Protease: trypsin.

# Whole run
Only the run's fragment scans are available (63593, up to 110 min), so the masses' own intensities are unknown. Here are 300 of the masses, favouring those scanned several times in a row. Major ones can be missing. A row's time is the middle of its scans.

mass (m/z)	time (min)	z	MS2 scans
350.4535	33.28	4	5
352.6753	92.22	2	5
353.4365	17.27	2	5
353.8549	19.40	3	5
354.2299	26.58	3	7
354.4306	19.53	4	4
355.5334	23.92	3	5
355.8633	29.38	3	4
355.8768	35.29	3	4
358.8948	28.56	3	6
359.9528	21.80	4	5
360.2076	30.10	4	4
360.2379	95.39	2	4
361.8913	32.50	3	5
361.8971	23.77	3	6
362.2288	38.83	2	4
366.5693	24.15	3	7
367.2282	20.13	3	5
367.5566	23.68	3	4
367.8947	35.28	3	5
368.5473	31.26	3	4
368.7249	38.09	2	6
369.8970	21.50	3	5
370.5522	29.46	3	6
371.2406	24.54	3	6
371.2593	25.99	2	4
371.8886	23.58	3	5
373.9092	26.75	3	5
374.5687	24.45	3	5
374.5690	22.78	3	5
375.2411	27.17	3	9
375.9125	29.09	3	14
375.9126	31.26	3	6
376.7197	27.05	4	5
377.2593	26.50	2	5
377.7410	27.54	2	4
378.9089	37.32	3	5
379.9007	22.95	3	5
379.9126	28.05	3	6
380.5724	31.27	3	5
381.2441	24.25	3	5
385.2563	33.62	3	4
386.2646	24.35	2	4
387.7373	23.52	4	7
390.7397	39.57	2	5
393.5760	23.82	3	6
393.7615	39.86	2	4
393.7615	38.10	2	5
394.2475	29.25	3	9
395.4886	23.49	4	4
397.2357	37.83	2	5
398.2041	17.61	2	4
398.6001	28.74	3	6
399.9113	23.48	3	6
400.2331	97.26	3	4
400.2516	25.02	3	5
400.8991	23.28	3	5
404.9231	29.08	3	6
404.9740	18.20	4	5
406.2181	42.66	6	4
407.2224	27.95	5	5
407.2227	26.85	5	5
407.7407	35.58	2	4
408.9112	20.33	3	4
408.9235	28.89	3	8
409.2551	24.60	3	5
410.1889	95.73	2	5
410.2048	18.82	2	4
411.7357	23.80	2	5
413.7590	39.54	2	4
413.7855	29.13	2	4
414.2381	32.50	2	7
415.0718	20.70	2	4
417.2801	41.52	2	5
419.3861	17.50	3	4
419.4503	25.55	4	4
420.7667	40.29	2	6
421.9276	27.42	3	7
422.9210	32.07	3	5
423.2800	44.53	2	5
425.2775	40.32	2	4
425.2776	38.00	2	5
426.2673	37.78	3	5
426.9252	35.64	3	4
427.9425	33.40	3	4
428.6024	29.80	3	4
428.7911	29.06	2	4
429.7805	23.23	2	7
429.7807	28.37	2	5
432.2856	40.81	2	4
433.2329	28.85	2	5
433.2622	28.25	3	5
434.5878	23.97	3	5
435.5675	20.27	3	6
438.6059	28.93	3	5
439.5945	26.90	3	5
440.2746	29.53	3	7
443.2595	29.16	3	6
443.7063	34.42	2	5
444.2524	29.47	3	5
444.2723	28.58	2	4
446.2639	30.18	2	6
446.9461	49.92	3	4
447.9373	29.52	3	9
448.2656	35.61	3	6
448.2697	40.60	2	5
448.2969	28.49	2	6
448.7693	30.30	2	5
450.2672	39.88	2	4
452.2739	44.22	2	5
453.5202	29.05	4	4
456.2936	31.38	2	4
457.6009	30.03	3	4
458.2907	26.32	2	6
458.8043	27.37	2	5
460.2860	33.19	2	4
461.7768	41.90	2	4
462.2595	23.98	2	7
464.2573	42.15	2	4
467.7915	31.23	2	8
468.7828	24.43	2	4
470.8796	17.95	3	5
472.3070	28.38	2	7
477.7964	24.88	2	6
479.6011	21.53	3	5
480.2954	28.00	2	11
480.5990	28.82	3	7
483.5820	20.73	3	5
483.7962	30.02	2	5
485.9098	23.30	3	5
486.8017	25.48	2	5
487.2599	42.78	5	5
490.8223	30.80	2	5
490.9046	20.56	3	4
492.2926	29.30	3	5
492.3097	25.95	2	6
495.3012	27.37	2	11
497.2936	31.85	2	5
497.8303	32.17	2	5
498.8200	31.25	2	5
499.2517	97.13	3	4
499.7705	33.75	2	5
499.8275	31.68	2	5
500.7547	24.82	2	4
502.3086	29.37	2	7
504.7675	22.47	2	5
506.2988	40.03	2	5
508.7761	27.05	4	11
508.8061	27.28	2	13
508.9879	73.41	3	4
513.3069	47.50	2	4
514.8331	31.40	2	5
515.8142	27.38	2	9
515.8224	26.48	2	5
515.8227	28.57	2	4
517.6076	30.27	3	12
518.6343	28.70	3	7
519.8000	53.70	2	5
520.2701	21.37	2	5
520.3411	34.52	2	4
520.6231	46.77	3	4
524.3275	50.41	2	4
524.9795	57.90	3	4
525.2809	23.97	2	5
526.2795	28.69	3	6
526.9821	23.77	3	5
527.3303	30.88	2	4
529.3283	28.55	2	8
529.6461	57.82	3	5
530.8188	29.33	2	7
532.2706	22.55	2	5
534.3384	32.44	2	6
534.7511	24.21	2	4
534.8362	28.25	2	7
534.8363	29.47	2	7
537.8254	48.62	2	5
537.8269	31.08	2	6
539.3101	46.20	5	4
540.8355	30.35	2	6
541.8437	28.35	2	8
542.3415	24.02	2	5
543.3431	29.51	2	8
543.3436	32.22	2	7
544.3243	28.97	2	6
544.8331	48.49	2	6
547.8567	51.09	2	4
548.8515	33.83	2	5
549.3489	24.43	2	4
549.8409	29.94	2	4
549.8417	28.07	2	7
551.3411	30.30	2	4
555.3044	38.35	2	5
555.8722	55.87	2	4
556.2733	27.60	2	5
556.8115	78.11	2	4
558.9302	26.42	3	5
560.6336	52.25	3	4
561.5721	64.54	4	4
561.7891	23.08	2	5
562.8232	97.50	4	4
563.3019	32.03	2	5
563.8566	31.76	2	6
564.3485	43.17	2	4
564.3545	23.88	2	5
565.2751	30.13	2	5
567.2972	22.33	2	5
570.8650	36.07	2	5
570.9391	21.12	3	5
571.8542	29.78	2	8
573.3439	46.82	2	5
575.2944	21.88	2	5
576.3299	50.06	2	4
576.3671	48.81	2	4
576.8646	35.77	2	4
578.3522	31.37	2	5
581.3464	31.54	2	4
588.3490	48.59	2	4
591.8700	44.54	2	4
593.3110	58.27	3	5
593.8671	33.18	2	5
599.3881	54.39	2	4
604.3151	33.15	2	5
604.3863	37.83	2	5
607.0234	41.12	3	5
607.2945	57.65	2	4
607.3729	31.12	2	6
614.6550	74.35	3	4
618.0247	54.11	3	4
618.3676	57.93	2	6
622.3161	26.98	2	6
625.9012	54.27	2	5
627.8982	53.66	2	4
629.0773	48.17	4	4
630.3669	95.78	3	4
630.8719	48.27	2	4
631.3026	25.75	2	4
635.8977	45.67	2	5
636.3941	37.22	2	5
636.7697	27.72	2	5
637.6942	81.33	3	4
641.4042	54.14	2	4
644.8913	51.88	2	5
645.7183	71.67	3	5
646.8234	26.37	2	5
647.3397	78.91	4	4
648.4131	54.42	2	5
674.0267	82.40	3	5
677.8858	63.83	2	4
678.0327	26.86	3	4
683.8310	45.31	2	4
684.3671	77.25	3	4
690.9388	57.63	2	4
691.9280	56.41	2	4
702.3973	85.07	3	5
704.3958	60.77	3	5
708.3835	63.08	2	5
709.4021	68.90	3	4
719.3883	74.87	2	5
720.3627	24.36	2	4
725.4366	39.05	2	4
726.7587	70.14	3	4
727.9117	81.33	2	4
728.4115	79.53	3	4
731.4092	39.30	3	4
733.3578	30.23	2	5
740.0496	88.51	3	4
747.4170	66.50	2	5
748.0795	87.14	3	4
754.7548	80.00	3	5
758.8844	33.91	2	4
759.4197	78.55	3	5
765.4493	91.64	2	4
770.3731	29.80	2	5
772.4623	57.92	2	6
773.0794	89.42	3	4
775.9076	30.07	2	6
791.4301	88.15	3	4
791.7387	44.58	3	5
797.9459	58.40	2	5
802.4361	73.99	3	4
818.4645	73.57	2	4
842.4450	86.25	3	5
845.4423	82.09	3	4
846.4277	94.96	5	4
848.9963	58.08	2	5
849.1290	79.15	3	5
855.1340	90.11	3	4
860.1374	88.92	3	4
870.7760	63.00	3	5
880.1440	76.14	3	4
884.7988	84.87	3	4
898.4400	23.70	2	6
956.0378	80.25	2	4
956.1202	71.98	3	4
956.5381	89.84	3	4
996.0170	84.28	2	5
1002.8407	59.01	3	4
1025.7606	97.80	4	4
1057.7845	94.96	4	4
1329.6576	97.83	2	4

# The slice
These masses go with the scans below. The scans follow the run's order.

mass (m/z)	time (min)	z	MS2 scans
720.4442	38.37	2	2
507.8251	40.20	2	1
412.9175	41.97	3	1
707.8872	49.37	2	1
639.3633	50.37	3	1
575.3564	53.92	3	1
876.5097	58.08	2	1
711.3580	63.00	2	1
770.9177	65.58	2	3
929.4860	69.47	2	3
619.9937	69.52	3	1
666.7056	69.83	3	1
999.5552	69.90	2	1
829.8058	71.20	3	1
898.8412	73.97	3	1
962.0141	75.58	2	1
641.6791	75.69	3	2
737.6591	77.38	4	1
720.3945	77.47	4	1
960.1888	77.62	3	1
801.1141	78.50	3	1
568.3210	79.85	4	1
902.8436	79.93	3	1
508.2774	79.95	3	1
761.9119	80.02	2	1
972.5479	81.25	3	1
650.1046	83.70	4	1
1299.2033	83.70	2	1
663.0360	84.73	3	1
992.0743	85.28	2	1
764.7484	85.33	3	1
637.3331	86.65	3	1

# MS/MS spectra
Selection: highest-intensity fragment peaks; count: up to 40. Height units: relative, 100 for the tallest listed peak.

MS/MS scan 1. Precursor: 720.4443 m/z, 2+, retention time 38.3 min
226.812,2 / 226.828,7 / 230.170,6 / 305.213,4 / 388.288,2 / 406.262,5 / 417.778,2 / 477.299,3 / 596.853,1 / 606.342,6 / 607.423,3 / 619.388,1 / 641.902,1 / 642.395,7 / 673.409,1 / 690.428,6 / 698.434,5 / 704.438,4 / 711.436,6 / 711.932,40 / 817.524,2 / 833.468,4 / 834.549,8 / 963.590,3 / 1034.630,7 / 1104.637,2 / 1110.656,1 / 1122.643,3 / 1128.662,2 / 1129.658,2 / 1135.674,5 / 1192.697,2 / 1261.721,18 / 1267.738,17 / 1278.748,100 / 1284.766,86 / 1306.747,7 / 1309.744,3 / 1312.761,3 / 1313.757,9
Possible identities:
  [TMTpro]-TAELNK[TMTpro]R (95%)
Matched peaks: 305.213 -> tag ion, 406.262 -> b1, 417.778 -> y4²⁺, 477.299 -> b2, 606.342 -> b3, 607.423 -> y2, 704.438 -> y3-NH3, 711.436 -> prec-H2O²⁺, 711.932 -> prec-NH3²⁺, 817.524 -> y4-NH3, 833.468 -> b5, 834.549 -> y4, 963.590 -> y5, 1034.630 -> y6

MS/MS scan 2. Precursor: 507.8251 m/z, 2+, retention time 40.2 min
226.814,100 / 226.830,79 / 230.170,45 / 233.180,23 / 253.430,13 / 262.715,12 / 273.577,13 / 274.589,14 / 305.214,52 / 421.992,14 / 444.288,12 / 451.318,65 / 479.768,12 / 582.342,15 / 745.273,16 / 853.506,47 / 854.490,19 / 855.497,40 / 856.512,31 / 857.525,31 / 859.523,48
Possible identities: no peptide assigned

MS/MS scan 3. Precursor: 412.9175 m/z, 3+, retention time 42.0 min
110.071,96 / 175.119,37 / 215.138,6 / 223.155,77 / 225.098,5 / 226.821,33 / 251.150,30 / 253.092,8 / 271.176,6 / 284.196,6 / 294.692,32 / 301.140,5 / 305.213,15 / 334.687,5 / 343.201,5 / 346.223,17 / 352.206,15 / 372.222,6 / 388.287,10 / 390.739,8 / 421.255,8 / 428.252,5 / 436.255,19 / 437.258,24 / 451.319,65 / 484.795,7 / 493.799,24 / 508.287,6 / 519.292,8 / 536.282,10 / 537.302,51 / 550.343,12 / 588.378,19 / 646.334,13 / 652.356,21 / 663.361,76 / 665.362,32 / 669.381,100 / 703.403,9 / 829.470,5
Possible identities:
  HILGLDHK[TMTpro] (99%)
Matched peaks: 110.071 -> H immonium, 223.155 -> a2, 225.098 -> internal DH-CO, 251.150 -> b2, 253.092 -> internal DH, 284.196 -> internal ILG, 294.692 -> y2²⁺, 305.213 -> tag ion, 343.201 -> y3-H2O²⁺, 346.223 -> b3-H2O, 352.206 -> y3²⁺, 421.255 -> b4, 428.252 -> y5-H2O²⁺, 437.258 -> y5²⁺, 451.319 -> y1, 484.795 -> y6-H2O²⁺, 493.799 -> y6²⁺, 550.343 -> y7²⁺, 588.378 -> y2, 703.403 -> y3

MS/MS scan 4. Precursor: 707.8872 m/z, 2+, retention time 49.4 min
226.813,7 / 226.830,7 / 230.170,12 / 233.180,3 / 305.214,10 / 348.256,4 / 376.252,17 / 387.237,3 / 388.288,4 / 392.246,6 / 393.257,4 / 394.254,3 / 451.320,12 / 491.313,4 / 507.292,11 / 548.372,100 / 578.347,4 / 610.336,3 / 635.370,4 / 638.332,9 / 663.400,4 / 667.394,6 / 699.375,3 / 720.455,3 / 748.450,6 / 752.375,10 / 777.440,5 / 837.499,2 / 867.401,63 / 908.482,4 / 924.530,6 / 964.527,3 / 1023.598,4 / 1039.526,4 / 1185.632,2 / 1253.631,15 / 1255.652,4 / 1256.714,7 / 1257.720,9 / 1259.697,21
Possible identities:
  [TMTpro]-AMMNDPK[TMTpro] (99%)
Matched peaks: 305.214 -> tag ion, 348.256 -> a1, 376.252 -> b1, 451.320 -> y1, 507.292 -> b2, 548.372 -> y2, 610.336 -> a3, 638.332 -> b3, 663.400 -> y3, 699.375 -> prec-NH3²⁺, 752.375 -> b4, 777.440 -> y4, 867.401 -> b5, 908.482 -> y5, 1039.526 -> y6
Likely also present: [TMTpro]-SVSGLSEK[TMTpro]/2 at m/z 707.92, with 491.313 -> b2, 578.347 -> b3, 635.370 -> b4, 667.394 -> y3, 748.450 -> b5, 837.499 -> y5, 924.530 -> y6, 964.527 -> b7, 1023.598 -> y7

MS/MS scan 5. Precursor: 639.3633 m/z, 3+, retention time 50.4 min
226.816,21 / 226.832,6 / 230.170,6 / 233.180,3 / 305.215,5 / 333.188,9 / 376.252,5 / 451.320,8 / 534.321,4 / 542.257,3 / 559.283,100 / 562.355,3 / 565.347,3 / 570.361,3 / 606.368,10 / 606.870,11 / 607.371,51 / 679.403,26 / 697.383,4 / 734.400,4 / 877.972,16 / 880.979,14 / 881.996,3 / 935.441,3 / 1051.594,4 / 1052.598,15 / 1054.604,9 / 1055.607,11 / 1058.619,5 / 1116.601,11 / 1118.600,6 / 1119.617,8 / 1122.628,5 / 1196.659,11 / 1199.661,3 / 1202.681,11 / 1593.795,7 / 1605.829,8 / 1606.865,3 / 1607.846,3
Possible identities:
  [TMTpro]-AASYK[TMTpro]LDPETGR (99%)
Matched peaks: 305.215 -> tag ion, 333.188 -> y3, 376.252 -> b1, 534.321 -> b3, 542.257 -> y5-NH3, 559.283 -> y5, 565.347 -> b5²⁺, 679.403 -> b7²⁺, 697.383 -> b4, 1202.681 -> y8-NH3

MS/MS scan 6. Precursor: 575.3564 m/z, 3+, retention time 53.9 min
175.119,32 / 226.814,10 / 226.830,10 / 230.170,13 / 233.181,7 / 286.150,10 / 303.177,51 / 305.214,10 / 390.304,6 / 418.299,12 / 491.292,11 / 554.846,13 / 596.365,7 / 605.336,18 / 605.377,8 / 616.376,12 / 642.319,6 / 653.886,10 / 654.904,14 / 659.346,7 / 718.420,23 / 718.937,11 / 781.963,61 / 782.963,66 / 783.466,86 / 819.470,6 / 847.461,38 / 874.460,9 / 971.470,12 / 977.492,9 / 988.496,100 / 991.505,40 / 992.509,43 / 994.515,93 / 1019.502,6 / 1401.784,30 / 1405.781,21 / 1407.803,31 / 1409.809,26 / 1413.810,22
Possible identities:
  [TMTpro]-IK[TMTpro]EETVQLR (90%)
Matched peaks: 175.119 -> y1, 305.214 -> tag ion, 390.304 -> a1, 418.299 -> b1, 554.846 -> b4²⁺, 596.365 -> b5-H2O²⁺, 605.377 -> b5²⁺, 616.376 -> y5, 653.886 -> y8²⁺, 654.904 -> b6²⁺, 718.937 -> b7²⁺, 874.460 -> y7

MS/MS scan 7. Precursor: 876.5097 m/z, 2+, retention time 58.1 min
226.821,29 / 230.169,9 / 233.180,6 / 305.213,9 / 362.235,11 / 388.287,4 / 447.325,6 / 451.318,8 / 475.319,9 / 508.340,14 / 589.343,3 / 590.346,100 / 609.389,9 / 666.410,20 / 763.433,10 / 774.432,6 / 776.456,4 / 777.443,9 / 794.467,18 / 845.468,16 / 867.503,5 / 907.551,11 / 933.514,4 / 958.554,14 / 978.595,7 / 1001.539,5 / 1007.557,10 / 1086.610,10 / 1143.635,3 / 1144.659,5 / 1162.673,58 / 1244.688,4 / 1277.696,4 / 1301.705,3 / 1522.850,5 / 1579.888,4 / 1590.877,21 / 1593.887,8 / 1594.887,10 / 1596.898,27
Possible identities:
  [TMTpro]-GLDPSAIQGTGK[TMTpro] (99%)
Matched peaks: 305.213 -> tag ion, 362.235 -> b1, 447.325 -> a2, 451.318 -> y1, 475.319 -> b2, 508.340 -> y2, 590.346 -> b3, 609.389 -> y3, 666.410 -> y4, 774.432 -> b5, 776.456 -> y5-H2O, 777.443 -> y5-NH3, 794.467 -> y5, 845.468 -> b6, 867.503 -> prec-H2O²⁺, 907.551 -> y6, 958.554 -> b7, 978.595 -> y7, 1086.610 -> b8, 1143.635 -> b9, 1144.659 -> y9-H2O, 1162.673 -> y9, 1244.688 -> b10, 1277.696 -> y10, 1301.705 -> b11

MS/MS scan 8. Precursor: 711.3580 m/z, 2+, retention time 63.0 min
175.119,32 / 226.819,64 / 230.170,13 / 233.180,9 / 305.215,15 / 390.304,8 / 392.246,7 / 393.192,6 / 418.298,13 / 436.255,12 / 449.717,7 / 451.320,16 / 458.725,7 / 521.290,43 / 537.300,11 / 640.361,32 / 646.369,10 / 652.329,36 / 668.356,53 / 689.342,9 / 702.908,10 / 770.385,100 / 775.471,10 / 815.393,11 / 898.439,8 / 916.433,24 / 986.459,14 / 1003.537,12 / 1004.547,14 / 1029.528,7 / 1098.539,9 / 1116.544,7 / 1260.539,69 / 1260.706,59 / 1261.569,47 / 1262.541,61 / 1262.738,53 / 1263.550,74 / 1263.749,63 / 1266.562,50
Possible identities:
  [TMTpro]-MTDYTLSMR (99%)
Matched peaks: 175.119 -> y1, 305.215 -> tag ion, 393.192 -> y3, 436.255 -> b1, 537.300 -> b2, 652.329 -> b3, 770.385 -> y6, 815.393 -> b4, 898.439 -> b5-H2O, 916.433 -> b5, 986.459 -> y8, 1029.528 -> b6, 1098.539 -> b7-H2O, 1116.544 -> b7

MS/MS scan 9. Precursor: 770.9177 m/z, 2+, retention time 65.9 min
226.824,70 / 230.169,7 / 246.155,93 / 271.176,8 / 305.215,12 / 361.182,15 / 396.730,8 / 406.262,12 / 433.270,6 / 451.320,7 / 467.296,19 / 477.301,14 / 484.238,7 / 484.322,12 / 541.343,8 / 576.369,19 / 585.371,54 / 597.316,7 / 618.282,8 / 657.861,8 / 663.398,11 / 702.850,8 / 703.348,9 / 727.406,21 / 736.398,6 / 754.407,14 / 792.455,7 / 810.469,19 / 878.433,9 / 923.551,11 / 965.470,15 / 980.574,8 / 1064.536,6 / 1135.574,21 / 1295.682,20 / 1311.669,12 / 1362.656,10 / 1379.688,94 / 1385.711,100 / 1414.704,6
Possible identities:
  [TMTpro]-TAVSFLGAEDAR (99%)
Matched peaks: 246.155 -> y2, 305.215 -> tag ion, 361.182 -> y3, 406.262 -> b1, 477.301 -> b2, 576.369 -> b3, 618.282 -> y6, 663.398 -> b4, 792.455 -> b5-H2O, 810.469 -> b5, 878.433 -> y8, 923.551 -> b6, 965.470 -> y9, 980.574 -> b7, 1064.536 -> y10, 1135.574 -> y11, 1295.682 -> b10

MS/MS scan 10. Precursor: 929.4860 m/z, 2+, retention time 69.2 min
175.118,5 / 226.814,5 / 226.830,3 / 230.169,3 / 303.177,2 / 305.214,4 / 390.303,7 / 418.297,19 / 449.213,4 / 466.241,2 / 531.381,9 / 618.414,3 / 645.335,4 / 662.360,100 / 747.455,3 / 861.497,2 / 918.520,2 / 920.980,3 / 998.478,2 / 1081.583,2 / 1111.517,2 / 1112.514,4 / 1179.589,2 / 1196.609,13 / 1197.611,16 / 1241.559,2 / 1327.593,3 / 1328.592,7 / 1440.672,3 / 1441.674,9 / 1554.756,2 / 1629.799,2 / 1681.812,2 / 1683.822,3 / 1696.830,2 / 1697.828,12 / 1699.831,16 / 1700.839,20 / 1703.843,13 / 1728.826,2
Possible identities:
  [TMTpro]-LLSENGYDPVYGAR (99%)
Matched peaks: 175.118 -> y1, 303.177 -> y3, 305.214 -> tag ion, 390.303 -> a1, 418.297 -> b1, 449.213 -> y4-NH3, 466.241 -> y4, 531.381 -> b2, 618.414 -> b3, 645.335 -> y6-NH3, 662.360 -> y6, 747.455 -> b4, 861.497 -> b5, 918.520 -> b6, 920.980 -> prec-NH3²⁺, 1081.583 -> b7, 1111.517 -> y10, 1179.589 -> b8-NH3, 1196.609 -> b8, 1197.611 -> b8 iso1, 1327.593 -> y12, 1440.672 -> y13

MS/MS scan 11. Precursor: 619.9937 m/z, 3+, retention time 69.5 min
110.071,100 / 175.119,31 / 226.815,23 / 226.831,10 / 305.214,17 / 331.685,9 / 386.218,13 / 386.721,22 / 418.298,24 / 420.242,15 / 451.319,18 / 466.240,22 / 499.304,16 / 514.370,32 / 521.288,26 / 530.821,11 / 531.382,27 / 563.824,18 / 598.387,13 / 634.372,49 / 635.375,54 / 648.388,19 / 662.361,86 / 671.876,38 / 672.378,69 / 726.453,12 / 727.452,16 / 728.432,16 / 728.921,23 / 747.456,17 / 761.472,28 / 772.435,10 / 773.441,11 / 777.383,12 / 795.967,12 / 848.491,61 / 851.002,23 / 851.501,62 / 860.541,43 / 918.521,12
The same neutral mass as scan 10, in a different charge state and at about the same time. Recurring here: scan 10's b1, b2, b4, b6, y1, y4 and y6.
Possible identities:
  [TMTpro]-LLSENGYDPVYGAR (99%)
Matched peaks: 175.119 -> y1, 305.214 -> tag ion, 331.685 -> y6²⁺, 418.298 -> b1, 466.240 -> y4, 531.382 -> b2, 662.361 -> y6, 747.456 -> b4, 777.383 -> y7, 918.521 -> b6

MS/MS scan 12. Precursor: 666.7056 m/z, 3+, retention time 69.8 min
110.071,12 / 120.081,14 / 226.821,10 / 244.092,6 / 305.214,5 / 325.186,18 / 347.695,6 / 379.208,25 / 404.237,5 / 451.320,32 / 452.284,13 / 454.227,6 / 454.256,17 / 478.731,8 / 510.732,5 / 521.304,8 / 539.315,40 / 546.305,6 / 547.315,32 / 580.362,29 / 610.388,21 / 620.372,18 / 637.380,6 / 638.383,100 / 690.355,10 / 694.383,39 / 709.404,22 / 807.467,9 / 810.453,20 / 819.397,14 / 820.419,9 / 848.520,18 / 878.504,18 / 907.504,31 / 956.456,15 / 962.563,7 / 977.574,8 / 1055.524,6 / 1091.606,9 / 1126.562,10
Possible identities:
  [TMTpro]-FSVPINEPTEEK[TMTpro] (99%)
Matched peaks: 120.081 -> F immonium, 244.092 -> internal NE, 305.214 -> tag ion, 325.186 -> internal PIN, 451.320 -> y1, 452.284 -> b1, 454.227 -> internal PINE, 454.256 -> y5²⁺, 521.304 -> b2-H2O, 539.315 -> b2, 580.362 -> y2, 610.388 -> a3, 620.372 -> b3-H2O, 638.383 -> b3, 709.404 -> y3, 810.453 -> y4, 848.520 -> b5, 907.504 -> y5, 962.563 -> b6, 1091.606 -> b7

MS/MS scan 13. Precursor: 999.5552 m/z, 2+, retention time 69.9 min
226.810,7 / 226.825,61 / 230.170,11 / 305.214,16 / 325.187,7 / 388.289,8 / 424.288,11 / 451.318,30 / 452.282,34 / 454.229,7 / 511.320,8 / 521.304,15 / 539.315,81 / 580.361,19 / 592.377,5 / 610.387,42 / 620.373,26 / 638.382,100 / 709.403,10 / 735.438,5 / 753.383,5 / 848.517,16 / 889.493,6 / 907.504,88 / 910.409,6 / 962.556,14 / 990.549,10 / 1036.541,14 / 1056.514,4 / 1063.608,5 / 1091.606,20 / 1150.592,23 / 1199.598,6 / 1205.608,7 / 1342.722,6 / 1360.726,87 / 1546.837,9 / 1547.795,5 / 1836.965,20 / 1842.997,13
Same neutral mass as scan 12, in a different charge state and at about the same time. The peaks in common include that scan's b3, b5, b6, b7, y1, y2, y3 and y5.
Possible identities:
  [TMTpro]-FSVPINEPTEEK[TMTpro] (99%)
Matched peaks: 305.214 -> tag ion, 325.187 -> internal PIN, 424.288 -> a1, 451.318 -> y1, 452.282 -> b1, 454.229 -> internal PINE, 511.320 -> a2, 521.304 -> b2-H2O, 539.315 -> b2, 580.361 -> y2, 610.387 -> a3, 620.373 -> b3-H2O, 638.382 -> b3, 709.403 -> y3, 735.438 -> b4, 848.517 -> b5, 889.493 -> y5-H2O, 907.504 -> y5, 962.556 -> b6, 990.549 -> prec-H2O²⁺, 1036.541 -> y6, 1063.608 -> a7, 1091.606 -> b7, 1150.592 -> y7, 1342.722 -> y9-H2O, 1360.726 -> y9, 1546.837 -> y11, 1547.795 -> b11

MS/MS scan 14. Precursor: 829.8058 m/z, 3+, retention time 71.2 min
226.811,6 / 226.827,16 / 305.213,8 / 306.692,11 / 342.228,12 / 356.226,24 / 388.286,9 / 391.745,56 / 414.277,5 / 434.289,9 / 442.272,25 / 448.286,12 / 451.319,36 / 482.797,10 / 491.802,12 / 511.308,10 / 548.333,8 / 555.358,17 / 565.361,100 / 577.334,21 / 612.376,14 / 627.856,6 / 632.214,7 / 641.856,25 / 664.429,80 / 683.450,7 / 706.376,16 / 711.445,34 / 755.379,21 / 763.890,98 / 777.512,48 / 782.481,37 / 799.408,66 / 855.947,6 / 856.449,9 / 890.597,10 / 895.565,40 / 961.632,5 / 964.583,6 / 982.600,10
Possible identities:
  [TMTpro]-HIGVAISGNEEDALLVNK[TMTpro] (99%)
Matched peaks: 305.213 -> tag ion, 306.692 -> b3²⁺, 356.226 -> b4²⁺, 391.745 -> b5²⁺, 414.277 -> a1, 434.289 -> y1-NH3, 442.272 -> b1, 448.286 -> b6²⁺, 451.319 -> y1, 482.797 -> b7-H2O²⁺, 491.802 -> b7²⁺, 511.308 -> b8-H2O²⁺, 548.333 -> y2-NH3, 555.358 -> b2, 565.361 -> y2, 577.334 -> b9²⁺, 612.376 -> b3, 641.856 -> b10²⁺, 664.429 -> y3, 683.450 -> a4, 706.376 -> b11²⁺, 711.445 -> b4, 755.379 -> b12-NH3²⁺, 763.890 -> b12²⁺, 777.512 -> y4, 782.481 -> b5, 799.408 -> b13²⁺, 855.947 -> b14²⁺, 856.449 -> b14²⁺ iso1, 890.597 -> y5, 895.565 -> b6, 961.632 -> y6, 964.583 -> b7-H2O, 982.600 -> b7

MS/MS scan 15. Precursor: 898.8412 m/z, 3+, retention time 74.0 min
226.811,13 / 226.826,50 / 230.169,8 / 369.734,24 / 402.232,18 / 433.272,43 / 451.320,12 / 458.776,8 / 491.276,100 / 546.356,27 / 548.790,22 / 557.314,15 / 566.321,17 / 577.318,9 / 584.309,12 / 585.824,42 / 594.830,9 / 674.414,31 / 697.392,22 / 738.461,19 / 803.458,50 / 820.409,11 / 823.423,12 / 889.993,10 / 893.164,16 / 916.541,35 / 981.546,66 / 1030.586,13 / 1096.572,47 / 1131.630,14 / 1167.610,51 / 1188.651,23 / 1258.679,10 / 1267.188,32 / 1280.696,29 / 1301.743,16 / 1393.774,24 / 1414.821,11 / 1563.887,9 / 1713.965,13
Possible identities:
  [TMTpro]-QIQEINTGILIAN[Deamidated]GADMK[TMTpro]R (99%)
Matched peaks: 369.734 -> y3²⁺, 433.272 -> b1, 491.276 -> y6²⁺, 546.356 -> b2, 548.790 -> y7²⁺, 584.309 -> y8²⁺, 674.414 -> b3, 697.392 -> y10²⁺, 738.461 -> y3, 803.458 -> b4, 889.993 -> y14²⁺, 893.164 -> prec-NH3³⁺, 916.541 -> b5, 981.546 -> y6, 1030.586 -> b6, 1096.572 -> y7, 1131.630 -> b7, 1167.610 -> y8, 1188.651 -> b8, 1280.696 -> y9, 1301.743 -> b9, 1393.774 -> y10, 1414.821 -> b10, 1563.887 -> y12, 1713.965 -> b13

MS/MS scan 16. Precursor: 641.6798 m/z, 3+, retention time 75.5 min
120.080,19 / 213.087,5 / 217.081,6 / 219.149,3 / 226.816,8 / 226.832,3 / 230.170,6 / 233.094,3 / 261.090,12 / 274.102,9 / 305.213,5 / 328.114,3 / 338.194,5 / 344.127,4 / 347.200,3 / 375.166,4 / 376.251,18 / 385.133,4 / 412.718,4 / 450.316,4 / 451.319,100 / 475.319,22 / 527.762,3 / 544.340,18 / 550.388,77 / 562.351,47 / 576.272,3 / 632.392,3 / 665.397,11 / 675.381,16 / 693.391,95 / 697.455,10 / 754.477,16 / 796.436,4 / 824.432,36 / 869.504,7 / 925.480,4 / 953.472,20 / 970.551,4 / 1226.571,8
Possible identities:
  [TMTpro]-AVSMMETDGFVK[TMTpro] (99%)
Matched peaks: 120.080 -> F immonium, 217.081 -> internal TD, 233.094 -> internal ME-CO, 261.090 -> internal ME, 274.102 -> internal TDG, 305.213 -> tag ion, 376.251 -> b1, 451.319 -> y1, 475.319 -> b2, 544.340 -> b3-H2O, 550.388 -> y2, 562.351 -> b3, 665.397 -> a4, 675.381 -> b4-H2O, 693.391 -> b4, 697.455 -> y3, 754.477 -> y4, 796.436 -> a5, 824.432 -> b5, 869.504 -> y5, 925.480 -> a6, 953.472 -> b6, 970.551 -> y6, 1226.571 -> b9

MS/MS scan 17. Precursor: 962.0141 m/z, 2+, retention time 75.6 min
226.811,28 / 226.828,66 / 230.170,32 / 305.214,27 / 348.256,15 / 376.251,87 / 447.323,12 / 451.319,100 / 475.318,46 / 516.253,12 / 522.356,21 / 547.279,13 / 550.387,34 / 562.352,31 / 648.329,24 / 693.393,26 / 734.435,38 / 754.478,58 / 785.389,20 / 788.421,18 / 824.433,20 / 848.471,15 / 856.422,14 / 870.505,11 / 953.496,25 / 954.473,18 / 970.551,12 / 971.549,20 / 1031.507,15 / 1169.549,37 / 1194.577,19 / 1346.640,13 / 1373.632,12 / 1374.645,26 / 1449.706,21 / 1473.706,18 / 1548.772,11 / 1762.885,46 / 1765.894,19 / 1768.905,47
The same neutral mass as scan 16, in a different charge state and at about the same time. The peaks in common include scan 16's b2, b3, b4, b5, y1, y2, y4 and y6.
Possible identities:
  [TMTpro]-AVSMMETDGFVK[TMTpro] (99%)
Matched peaks: 305.214 -> tag ion, 348.256 -> a1, 376.251 -> b1, 447.323 -> a2, 451.319 -> y1, 475.318 -> b2, 550.387 -> y2, 562.352 -> b3, 693.393 -> b4, 754.478 -> y4, 824.433 -> b5, 953.496 -> prec-NH3²⁺, 970.551 -> y6, 1169.549 -> b8, 1373.632 -> b10

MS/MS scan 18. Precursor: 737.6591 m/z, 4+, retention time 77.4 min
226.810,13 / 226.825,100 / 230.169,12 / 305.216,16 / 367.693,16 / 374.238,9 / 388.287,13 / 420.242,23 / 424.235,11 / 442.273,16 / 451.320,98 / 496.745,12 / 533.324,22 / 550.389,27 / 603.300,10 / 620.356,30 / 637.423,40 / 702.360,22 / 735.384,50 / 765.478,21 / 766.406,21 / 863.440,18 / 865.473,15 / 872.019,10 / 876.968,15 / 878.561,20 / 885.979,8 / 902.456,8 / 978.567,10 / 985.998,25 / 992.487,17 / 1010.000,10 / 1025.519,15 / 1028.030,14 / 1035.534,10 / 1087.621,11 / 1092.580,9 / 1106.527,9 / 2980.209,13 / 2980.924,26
Possible identities:
  [TMTpro]-DISDQENVDK[TMTpro]W[Dioxidation]VLQSVK[TMTpro] (90%)
Matched peaks: 305.216 -> tag ion, 374.238 -> y4-H2O²⁺, 420.242 -> b1, 451.320 -> y1, 533.324 -> b2, 550.389 -> y2, 620.356 -> b3, 637.423 -> y3, 735.384 -> b4, 765.478 -> y4, 766.406 -> internal DK[TMTpro]W[Dioxidation], 863.440 -> b5, 865.473 -> internal VDK[TMTpro]W[Dioxidation], 872.019 -> y9²⁺, 876.968 -> b10²⁺, 878.561 -> y5, 978.567 -> y11²⁺, 985.998 -> b11²⁺, 992.487 -> b6, 1035.534 -> b12²⁺, 1106.527 -> b7

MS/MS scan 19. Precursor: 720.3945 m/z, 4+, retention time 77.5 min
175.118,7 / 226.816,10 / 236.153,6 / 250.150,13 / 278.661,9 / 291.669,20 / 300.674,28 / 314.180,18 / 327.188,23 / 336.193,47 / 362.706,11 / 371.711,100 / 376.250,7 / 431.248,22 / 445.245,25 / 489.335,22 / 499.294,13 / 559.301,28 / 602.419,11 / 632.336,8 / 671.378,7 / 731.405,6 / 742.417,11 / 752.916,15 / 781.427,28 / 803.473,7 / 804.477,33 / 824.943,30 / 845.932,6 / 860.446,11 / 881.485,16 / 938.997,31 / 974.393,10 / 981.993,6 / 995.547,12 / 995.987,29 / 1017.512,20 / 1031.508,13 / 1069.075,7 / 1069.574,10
Possible identities:
  [TMTpro]-GHTAAFIDLSGPK[TMTpro]DEVSAALDR (99%)
Matched peaks: 175.118 -> y1, 250.150 -> b2²⁺, 291.669 -> b3-H2O²⁺, 300.674 -> b3²⁺, 327.188 -> b4-H2O²⁺, 336.193 -> b4²⁺, 362.706 -> b5-H2O²⁺, 371.711 -> b5²⁺, 445.245 -> b6²⁺, 499.294 -> b2, 559.301 -> b8²⁺, 632.336 -> y6, 671.378 -> b4, 731.405 -> y7, 742.417 -> b5, 752.916 -> y11²⁺, 781.427 -> y12²⁺, 824.943 -> y13²⁺, 860.446 -> y8, 881.485 -> y14²⁺, 938.997 -> y15²⁺, 995.547 -> y16²⁺, 1069.075 -> y17²⁺, 1069.574 -> y17²⁺ iso1

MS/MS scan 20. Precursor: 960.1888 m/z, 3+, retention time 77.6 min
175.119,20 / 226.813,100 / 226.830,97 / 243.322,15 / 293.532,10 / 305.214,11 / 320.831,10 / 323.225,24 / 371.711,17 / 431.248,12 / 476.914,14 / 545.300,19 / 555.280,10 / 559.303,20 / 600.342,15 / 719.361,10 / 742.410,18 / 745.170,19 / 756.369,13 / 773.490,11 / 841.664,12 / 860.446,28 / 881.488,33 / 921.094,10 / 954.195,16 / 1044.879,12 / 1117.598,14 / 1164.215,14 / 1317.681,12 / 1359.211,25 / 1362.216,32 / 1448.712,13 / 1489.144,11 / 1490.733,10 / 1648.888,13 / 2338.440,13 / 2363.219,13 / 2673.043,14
The same neutral mass as scan 19, at another charge and at about the same time. The peaks in common include that scan's b5, b5²⁺, b8²⁺, y1, y8 and y14²⁺.
Possible identities:
  [TMTpro]-GHTAAFIDLSGPK[TMTpro]DEVSAALDR (90%)
Matched peaks: 175.119 -> y1, 305.214 -> tag ion, 371.711 -> b5²⁺, 545.300 -> y5, 559.303 -> b8²⁺, 600.342 -> b3, 742.410 -> b5, 860.446 -> y8, 881.488 -> y14²⁺, 954.195 -> prec-H2O³⁺, 1117.598 -> b8, 1648.888 -> y13, 2363.219 -> y20-NH3

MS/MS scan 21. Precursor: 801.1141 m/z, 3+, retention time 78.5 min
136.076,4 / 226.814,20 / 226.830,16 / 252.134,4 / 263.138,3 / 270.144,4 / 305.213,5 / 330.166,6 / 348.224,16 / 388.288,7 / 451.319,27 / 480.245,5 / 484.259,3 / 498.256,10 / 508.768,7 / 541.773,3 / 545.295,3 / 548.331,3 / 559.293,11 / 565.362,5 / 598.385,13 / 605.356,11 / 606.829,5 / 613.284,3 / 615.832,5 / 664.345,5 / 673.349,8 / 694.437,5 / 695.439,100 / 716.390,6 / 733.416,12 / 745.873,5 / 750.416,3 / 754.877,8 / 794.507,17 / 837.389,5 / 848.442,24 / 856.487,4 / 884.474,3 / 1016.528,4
Possible identities:
  DQGK[TMTpro]DPATLDYVVPFK[TMTpro] (99%)
Matched peaks: 136.076 -> Y immonium, 252.134 -> internal PAT-H2O, 263.138 -> internal YV, 270.144 -> internal PAT, 305.213 -> tag ion, 330.166 -> internal TLD, 348.224 -> y3²⁺, 451.319 -> y1, 498.256 -> internal PATLD, 508.768 -> b7²⁺, 548.331 -> internal K[TMTpro]D, 559.293 -> b8²⁺, 598.385 -> y2, 605.356 -> internal GK[TMTpro]D, 606.829 -> b9-H2O²⁺, 615.832 -> b9²⁺, 664.345 -> b10-H2O²⁺, 673.349 -> b10²⁺, 695.439 -> y3, 716.390 -> b4-NH3, 733.416 -> b4, 745.873 -> b11-H2O²⁺, 754.877 -> b11²⁺, 794.507 -> y4, 848.442 -> b5, 1016.528 -> b7

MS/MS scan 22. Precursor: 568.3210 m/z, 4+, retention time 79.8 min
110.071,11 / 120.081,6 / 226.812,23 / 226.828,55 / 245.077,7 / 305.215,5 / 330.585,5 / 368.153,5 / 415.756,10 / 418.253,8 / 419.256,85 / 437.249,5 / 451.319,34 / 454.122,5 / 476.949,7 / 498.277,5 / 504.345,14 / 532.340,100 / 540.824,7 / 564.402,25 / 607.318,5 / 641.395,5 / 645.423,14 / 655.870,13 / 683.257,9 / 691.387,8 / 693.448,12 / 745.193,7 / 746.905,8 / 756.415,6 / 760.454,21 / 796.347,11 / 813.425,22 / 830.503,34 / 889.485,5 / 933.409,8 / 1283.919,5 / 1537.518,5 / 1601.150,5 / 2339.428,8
Possible identities:
  [TMTpro]-NLLDQ[Deamidated]ATEHLHELK[TMTpro] (99%)
Matched peaks: 110.071 -> H immonium, 245.077 -> internal DQ[Deamidated], 305.215 -> tag ion, 368.153 -> internal TEH, 415.756 -> y4²⁺, 419.256 -> b1, 451.319 -> y1, 504.345 -> a2, 532.340 -> b2, 540.824 -> y6²⁺, 564.402 -> y2, 607.318 -> b13³⁺, 645.423 -> b3, 655.870 -> y8²⁺, 691.387 -> y9²⁺, 693.448 -> y3, 746.905 -> y10-H2O²⁺, 760.454 -> b4, 813.425 -> y11²⁺, 830.503 -> y4, 889.485 -> b5

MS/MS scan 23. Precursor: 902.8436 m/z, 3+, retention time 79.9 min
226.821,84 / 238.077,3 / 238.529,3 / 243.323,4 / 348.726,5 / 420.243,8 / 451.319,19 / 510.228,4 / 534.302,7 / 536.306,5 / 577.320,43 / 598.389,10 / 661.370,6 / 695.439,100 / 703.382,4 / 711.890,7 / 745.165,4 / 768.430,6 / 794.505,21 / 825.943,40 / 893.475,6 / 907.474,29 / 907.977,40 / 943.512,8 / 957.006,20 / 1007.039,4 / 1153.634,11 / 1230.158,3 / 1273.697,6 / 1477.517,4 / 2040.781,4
Relative to scan 21, the neutral mass is about 305.19 Da heavier. Shared peaks include that scan's y1, y2, y3 and y4. Moved by the same mass, divided by the ion's charge: scan 21's b5 to 1153.634, b7²⁺ to 661.370, b8²⁺ to 711.890, b9²⁺ to 768.430, b10²⁺ to 825.943.
Possible identities:
  [TMTpro]-DQ[Deamidated]GK[TMTpro]DPATLDYVVPFK[TMTpro] (95%)
Matched peaks: 420.243 -> b1, 451.319 -> y1, 577.320 -> b5²⁺, 598.389 -> y2, 661.370 -> b7²⁺, 695.439 -> y3, 703.382 -> b8-NH3²⁺, 711.890 -> b8²⁺, 768.430 -> b9²⁺, 794.505 -> y4, 825.943 -> b10²⁺, 907.474 -> b11²⁺, 907.977 -> b11²⁺ iso1, 957.006 -> b12²⁺, 1153.634 -> b5

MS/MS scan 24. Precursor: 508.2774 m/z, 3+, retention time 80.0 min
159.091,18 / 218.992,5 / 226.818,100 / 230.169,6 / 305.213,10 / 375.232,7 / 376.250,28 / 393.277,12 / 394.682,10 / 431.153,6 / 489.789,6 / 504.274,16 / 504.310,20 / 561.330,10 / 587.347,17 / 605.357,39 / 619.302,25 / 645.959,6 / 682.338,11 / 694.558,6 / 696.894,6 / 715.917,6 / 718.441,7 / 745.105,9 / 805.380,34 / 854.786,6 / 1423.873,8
Possible identities:
  [TMTpro]-AQTLWDELSR (99%)
Matched peaks: 159.091 -> W immonium, 305.213 -> tag ion, 375.232 -> y3, 376.250 -> b1, 394.682 -> y6-NH3²⁺, 431.153 -> internal WDE, 504.274 -> y4, 504.310 -> b2, 587.347 -> b3-H2O, 605.357 -> b3, 619.302 -> y5, 718.441 -> b4, 805.380 -> y6

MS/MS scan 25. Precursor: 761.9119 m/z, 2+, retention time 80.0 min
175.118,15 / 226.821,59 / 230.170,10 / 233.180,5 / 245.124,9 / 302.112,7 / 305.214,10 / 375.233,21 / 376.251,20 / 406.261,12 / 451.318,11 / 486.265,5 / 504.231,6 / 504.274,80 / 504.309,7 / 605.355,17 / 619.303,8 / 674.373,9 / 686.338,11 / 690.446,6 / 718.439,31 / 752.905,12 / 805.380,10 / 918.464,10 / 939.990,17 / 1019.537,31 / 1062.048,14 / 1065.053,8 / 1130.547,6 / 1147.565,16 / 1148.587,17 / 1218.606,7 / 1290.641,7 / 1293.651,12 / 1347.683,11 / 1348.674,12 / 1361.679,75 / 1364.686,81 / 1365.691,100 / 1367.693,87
Same neutral mass as scan 24, in a different charge state and at about the same time. Recurring here: scan 24's b1, b2, b3, b4, y3, y4, y5 and y6.
Possible identities:
  [TMTpro]-AQTLWDELSR (99%)
Matched peaks: 175.118 -> y1, 245.124 -> y2-NH3, 305.214 -> tag ion, 375.233 -> y3, 376.251 -> b1, 486.265 -> y4-H2O, 504.274 -> y4, 504.309 -> b2, 605.355 -> b3, 619.303 -> y5, 690.446 -> a4, 718.439 -> b4, 752.905 -> prec-H2O²⁺, 805.380 -> y6, 918.464 -> y7, 1019.537 -> b6, 1130.547 -> y9-NH3, 1147.565 -> y9, 1148.587 -> b7

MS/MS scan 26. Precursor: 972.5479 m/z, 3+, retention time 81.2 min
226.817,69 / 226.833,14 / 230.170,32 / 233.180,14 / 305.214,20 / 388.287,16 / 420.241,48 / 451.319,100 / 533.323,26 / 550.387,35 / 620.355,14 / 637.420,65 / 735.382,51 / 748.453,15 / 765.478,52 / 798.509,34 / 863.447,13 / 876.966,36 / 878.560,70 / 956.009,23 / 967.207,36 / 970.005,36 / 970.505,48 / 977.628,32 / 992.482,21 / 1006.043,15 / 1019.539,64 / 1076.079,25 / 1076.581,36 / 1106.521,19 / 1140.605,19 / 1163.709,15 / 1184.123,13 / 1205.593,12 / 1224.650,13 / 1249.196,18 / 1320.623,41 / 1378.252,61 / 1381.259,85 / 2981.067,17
Relative to scan 18, the neutral mass is about 31.99 Da lighter. Recurring here: that scan's b6, b7, b10²⁺, y1, y2, y3, y4 and y5. Shifted by that mass, divided by the ion's charge: scan 18's b11²⁺ to 970.005, b12²⁺ to 1019.539.
Possible identities:
  [TMTpro]-DISDQENVDK[TMTpro]WVLQSVK[TMTpro] (99%)
Matched peaks: 305.214 -> tag ion, 420.241 -> b1, 451.319 -> y1, 533.323 -> b2, 550.387 -> y2, 620.355 -> b3, 637.420 -> y3, 735.382 -> b4, 748.453 -> y4-NH3, 765.478 -> y4, 798.509 -> y8²⁺, 863.447 -> b5, 876.966 -> b10²⁺, 878.560 -> y5, 970.005 -> b11²⁺, 970.505 -> b11²⁺ iso1, 977.628 -> y6, 992.482 -> b6, 1019.539 -> b12²⁺, 1076.079 -> b13²⁺, 1076.581 -> b13²⁺ iso1, 1106.521 -> b7, 1163.709 -> y7, 1205.593 -> b8, 1224.650 -> b16-NH3²⁺, 1320.623 -> b9

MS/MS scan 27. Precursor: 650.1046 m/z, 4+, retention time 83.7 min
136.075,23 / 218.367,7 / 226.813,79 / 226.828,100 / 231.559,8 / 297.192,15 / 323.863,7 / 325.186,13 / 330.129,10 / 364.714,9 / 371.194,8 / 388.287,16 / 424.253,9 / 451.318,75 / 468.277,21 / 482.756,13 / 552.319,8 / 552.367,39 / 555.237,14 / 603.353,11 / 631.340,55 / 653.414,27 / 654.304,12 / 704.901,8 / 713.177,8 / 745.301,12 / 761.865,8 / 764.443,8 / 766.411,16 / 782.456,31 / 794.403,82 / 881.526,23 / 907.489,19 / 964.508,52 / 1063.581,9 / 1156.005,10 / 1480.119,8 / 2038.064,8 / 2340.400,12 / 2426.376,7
Possible identities:
  [TMTpro]-YYYIGVVDDPAGVVETTK[TMTpro] (99%)
Matched peaks: 136.075 -> Y immonium, 325.186 -> internal PAGV, 330.129 -> internal VDD, 371.194 -> internal GVVD, 424.253 -> internal PAGVV, 451.318 -> y1, 468.277 -> b1, 552.367 -> y2, 603.353 -> y9²⁺, 631.340 -> b2, 653.414 -> y3, 764.443 -> y4-H2O, 766.411 -> a3, 782.456 -> y4, 794.403 -> b3, 881.526 -> y5, 907.489 -> b4, 964.508 -> b5, 1063.581 -> b6

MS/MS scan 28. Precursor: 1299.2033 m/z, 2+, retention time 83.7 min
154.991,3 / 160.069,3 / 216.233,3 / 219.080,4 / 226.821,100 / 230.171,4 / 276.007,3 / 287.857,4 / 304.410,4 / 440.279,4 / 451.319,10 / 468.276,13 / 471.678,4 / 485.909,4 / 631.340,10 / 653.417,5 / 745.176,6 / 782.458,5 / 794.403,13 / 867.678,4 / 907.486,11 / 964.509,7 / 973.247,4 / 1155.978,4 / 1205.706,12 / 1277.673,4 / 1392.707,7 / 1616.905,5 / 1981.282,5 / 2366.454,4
The same neutral mass as scan 27, in a different charge state and at about the same time. Recurring here: that scan's b1, b2, b3, b4, b5, y1, y3 and y4.
Possible identities:
  [TMTpro]-YYYIGVVDDPAGVVETTK[TMTpro] (99%)
Matched peaks: 440.279 -> a1, 451.319 -> y1, 468.276 -> b1, 631.340 -> b2, 653.417 -> y3, 782.458 -> y4, 794.403 -> b3, 907.486 -> b4, 964.509 -> b5, 1205.706 -> y9, 1277.673 -> b8, 1392.707 -> b9

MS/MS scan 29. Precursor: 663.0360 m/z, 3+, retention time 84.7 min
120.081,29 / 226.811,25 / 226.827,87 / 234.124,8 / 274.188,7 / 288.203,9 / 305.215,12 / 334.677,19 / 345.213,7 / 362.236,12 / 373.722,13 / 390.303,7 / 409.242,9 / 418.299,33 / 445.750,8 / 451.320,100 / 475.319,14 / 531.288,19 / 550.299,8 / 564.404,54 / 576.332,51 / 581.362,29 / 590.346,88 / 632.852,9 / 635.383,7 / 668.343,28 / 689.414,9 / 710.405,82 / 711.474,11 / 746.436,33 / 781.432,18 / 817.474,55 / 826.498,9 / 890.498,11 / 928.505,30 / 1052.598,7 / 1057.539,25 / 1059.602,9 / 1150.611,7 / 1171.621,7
Possible identities:
  [TMTpro]-GVDIGAIEFIHNELR (99%)
Matched peaks: 120.081 -> F immonium, 288.203 -> y2, 305.215 -> tag ion, 334.677 -> y5²⁺, 362.236 -> b1, 531.288 -> y4, 576.332 -> b3, 668.343 -> y5, 689.414 -> b4, 746.436 -> b5, 781.432 -> y6, 817.474 -> b6, 928.505 -> y7, 1057.539 -> y8, 1059.602 -> b8

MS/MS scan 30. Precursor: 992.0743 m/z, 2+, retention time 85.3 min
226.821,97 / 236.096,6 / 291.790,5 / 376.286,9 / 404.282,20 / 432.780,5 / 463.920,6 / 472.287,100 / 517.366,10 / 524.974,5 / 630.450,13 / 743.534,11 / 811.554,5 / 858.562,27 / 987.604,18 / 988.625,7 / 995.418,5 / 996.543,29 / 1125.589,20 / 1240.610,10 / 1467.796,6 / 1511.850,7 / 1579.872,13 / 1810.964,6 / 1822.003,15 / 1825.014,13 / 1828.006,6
Possible identities:
  [TMTpro]-VLLLDEPGVGVDPISR (90%)
Matched peaks: 376.286 -> a1, 404.282 -> b1, 472.287 -> y4, 517.366 -> b2, 630.450 -> b3, 743.534 -> b4, 858.562 -> b5, 987.604 -> b6, 996.543 -> y10, 1125.589 -> y11, 1240.610 -> y12, 1511.850 -> b12, 1579.872 -> y15

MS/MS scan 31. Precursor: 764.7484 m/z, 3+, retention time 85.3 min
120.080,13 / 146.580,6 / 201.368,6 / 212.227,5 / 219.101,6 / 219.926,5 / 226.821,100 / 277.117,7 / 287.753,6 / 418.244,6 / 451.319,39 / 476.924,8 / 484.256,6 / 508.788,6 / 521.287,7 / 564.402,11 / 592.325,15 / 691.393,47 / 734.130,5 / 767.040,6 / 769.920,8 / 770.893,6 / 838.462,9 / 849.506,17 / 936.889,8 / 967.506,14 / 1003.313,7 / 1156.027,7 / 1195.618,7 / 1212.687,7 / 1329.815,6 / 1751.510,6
Possible identities:
  [TMTpro]-TDAVFELDFTGNNLK[TMTpro] (99%)
Matched peaks: 120.080 -> F immonium, 277.117 -> internal FE, 451.319 -> y1, 521.287 -> b2, 564.402 -> y2, 592.325 -> b3, 691.393 -> b4, 838.462 -> b5, 849.506 -> y5, 967.506 -> b6, 1195.618 -> b8

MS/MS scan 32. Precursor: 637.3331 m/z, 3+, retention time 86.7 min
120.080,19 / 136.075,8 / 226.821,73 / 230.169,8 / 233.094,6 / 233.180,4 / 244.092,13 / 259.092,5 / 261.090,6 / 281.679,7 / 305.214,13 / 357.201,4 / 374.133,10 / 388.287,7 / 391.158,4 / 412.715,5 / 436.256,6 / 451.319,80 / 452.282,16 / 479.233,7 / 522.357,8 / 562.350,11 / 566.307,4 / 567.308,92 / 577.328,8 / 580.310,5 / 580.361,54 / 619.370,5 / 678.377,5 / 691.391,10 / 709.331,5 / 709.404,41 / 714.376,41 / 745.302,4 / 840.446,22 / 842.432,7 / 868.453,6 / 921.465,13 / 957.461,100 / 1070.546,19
Possible identities:
  [TMTpro]-FDFQDLMEEK[TMTpro] (99%)
Matched peaks: 120.080 -> F immonium, 233.094 -> internal ME-CO, 244.092 -> internal QD, 259.092 -> internal EE, 261.090 -> internal ME, 281.679 -> y2-H2O²⁺, 305.214 -> tag ion, 391.158 -> internal DFQ, 451.319 -> y1, 452.282 -> b1, 562.350 -> y2-H2O, 567.308 -> b2, 580.361 -> y2, 691.391 -> y3-H2O, 709.404 -> y3, 714.376 -> b3, 840.446 -> y4, 842.432 -> b4, 957.461 -> b5, 1070.546 -> b6

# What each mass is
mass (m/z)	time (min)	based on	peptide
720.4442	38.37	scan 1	[TMTpro]-TAELNK[TMTpro]R
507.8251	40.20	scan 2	unassigned
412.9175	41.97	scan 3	HILGLDHK[TMTpro]
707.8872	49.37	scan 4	[TMTpro]-AMMNDPK[TMTpro]
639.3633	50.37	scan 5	[TMTpro]-AASYK[TMTpro]LDPETGR
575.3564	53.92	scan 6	[TMTpro]-IK[TMTpro]EETVQLR
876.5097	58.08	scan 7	[TMTpro]-GLDPSAIQGTGK[TMTpro]
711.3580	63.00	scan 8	[TMTpro]-MTDYTLSMR
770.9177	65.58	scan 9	[TMTpro]-TAVSFLGAEDAR
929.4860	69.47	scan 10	[TMTpro]-LLSENGYDPVYGAR
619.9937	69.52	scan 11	[TMTpro]-LLSENGYDPVYGAR
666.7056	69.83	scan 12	[TMTpro]-FSVPINEPTEEK[TMTpro]
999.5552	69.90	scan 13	[TMTpro]-FSVPINEPTEEK[TMTpro]
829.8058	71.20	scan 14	[TMTpro]-HIGVAISGNEEDALLVNK[TMTpro]
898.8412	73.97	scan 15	[TMTpro]-QIQEINTGILIAN[Deamidated]GADMK[TMTpro]R
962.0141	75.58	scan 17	[TMTpro]-AVSMMETDGFVK[TMTpro]
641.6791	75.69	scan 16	[TMTpro]-AVSMMETDGFVK[TMTpro]
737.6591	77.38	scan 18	[TMTpro]-DISDQENVDK[TMTpro]W[Dioxidation]VLQSVK[TMTpro]
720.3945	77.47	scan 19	[TMTpro]-GHTAAFIDLSGPK[TMTpro]DEVSAALDR
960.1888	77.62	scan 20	[TMTpro]-GHTAAFIDLSGPK[TMTpro]DEVSAALDR
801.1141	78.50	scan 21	DQGK[TMTpro]DPATLDYVVPFK[TMTpro]
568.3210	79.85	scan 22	[TMTpro]-NLLDQ[Deamidated]ATEHLHELK[TMTpro]
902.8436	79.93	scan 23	[TMTpro]-DQ[Deamidated]GK[TMTpro]DPATLDYVVPFK[TMTpro]
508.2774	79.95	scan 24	[TMTpro]-AQTLWDELSR
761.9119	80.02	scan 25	[TMTpro]-AQTLWDELSR
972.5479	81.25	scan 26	[TMTpro]-DISDQENVDK[TMTpro]WVLQSVK[TMTpro]
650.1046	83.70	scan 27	[TMTpro]-YYYIGVVDDPAGVVETTK[TMTpro]
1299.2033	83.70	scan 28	[TMTpro]-YYYIGVVDDPAGVVETTK[TMTpro]
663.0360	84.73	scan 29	[TMTpro]-GVDIGAIEFIHNELR
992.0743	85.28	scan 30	[TMTpro]-VLLLDEPGVGVDPISR
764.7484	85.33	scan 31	[TMTpro]-TDAVFELDFTGNNLK[TMTpro]
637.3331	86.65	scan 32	[TMTpro]-FDFQDLMEEK[TMTpro]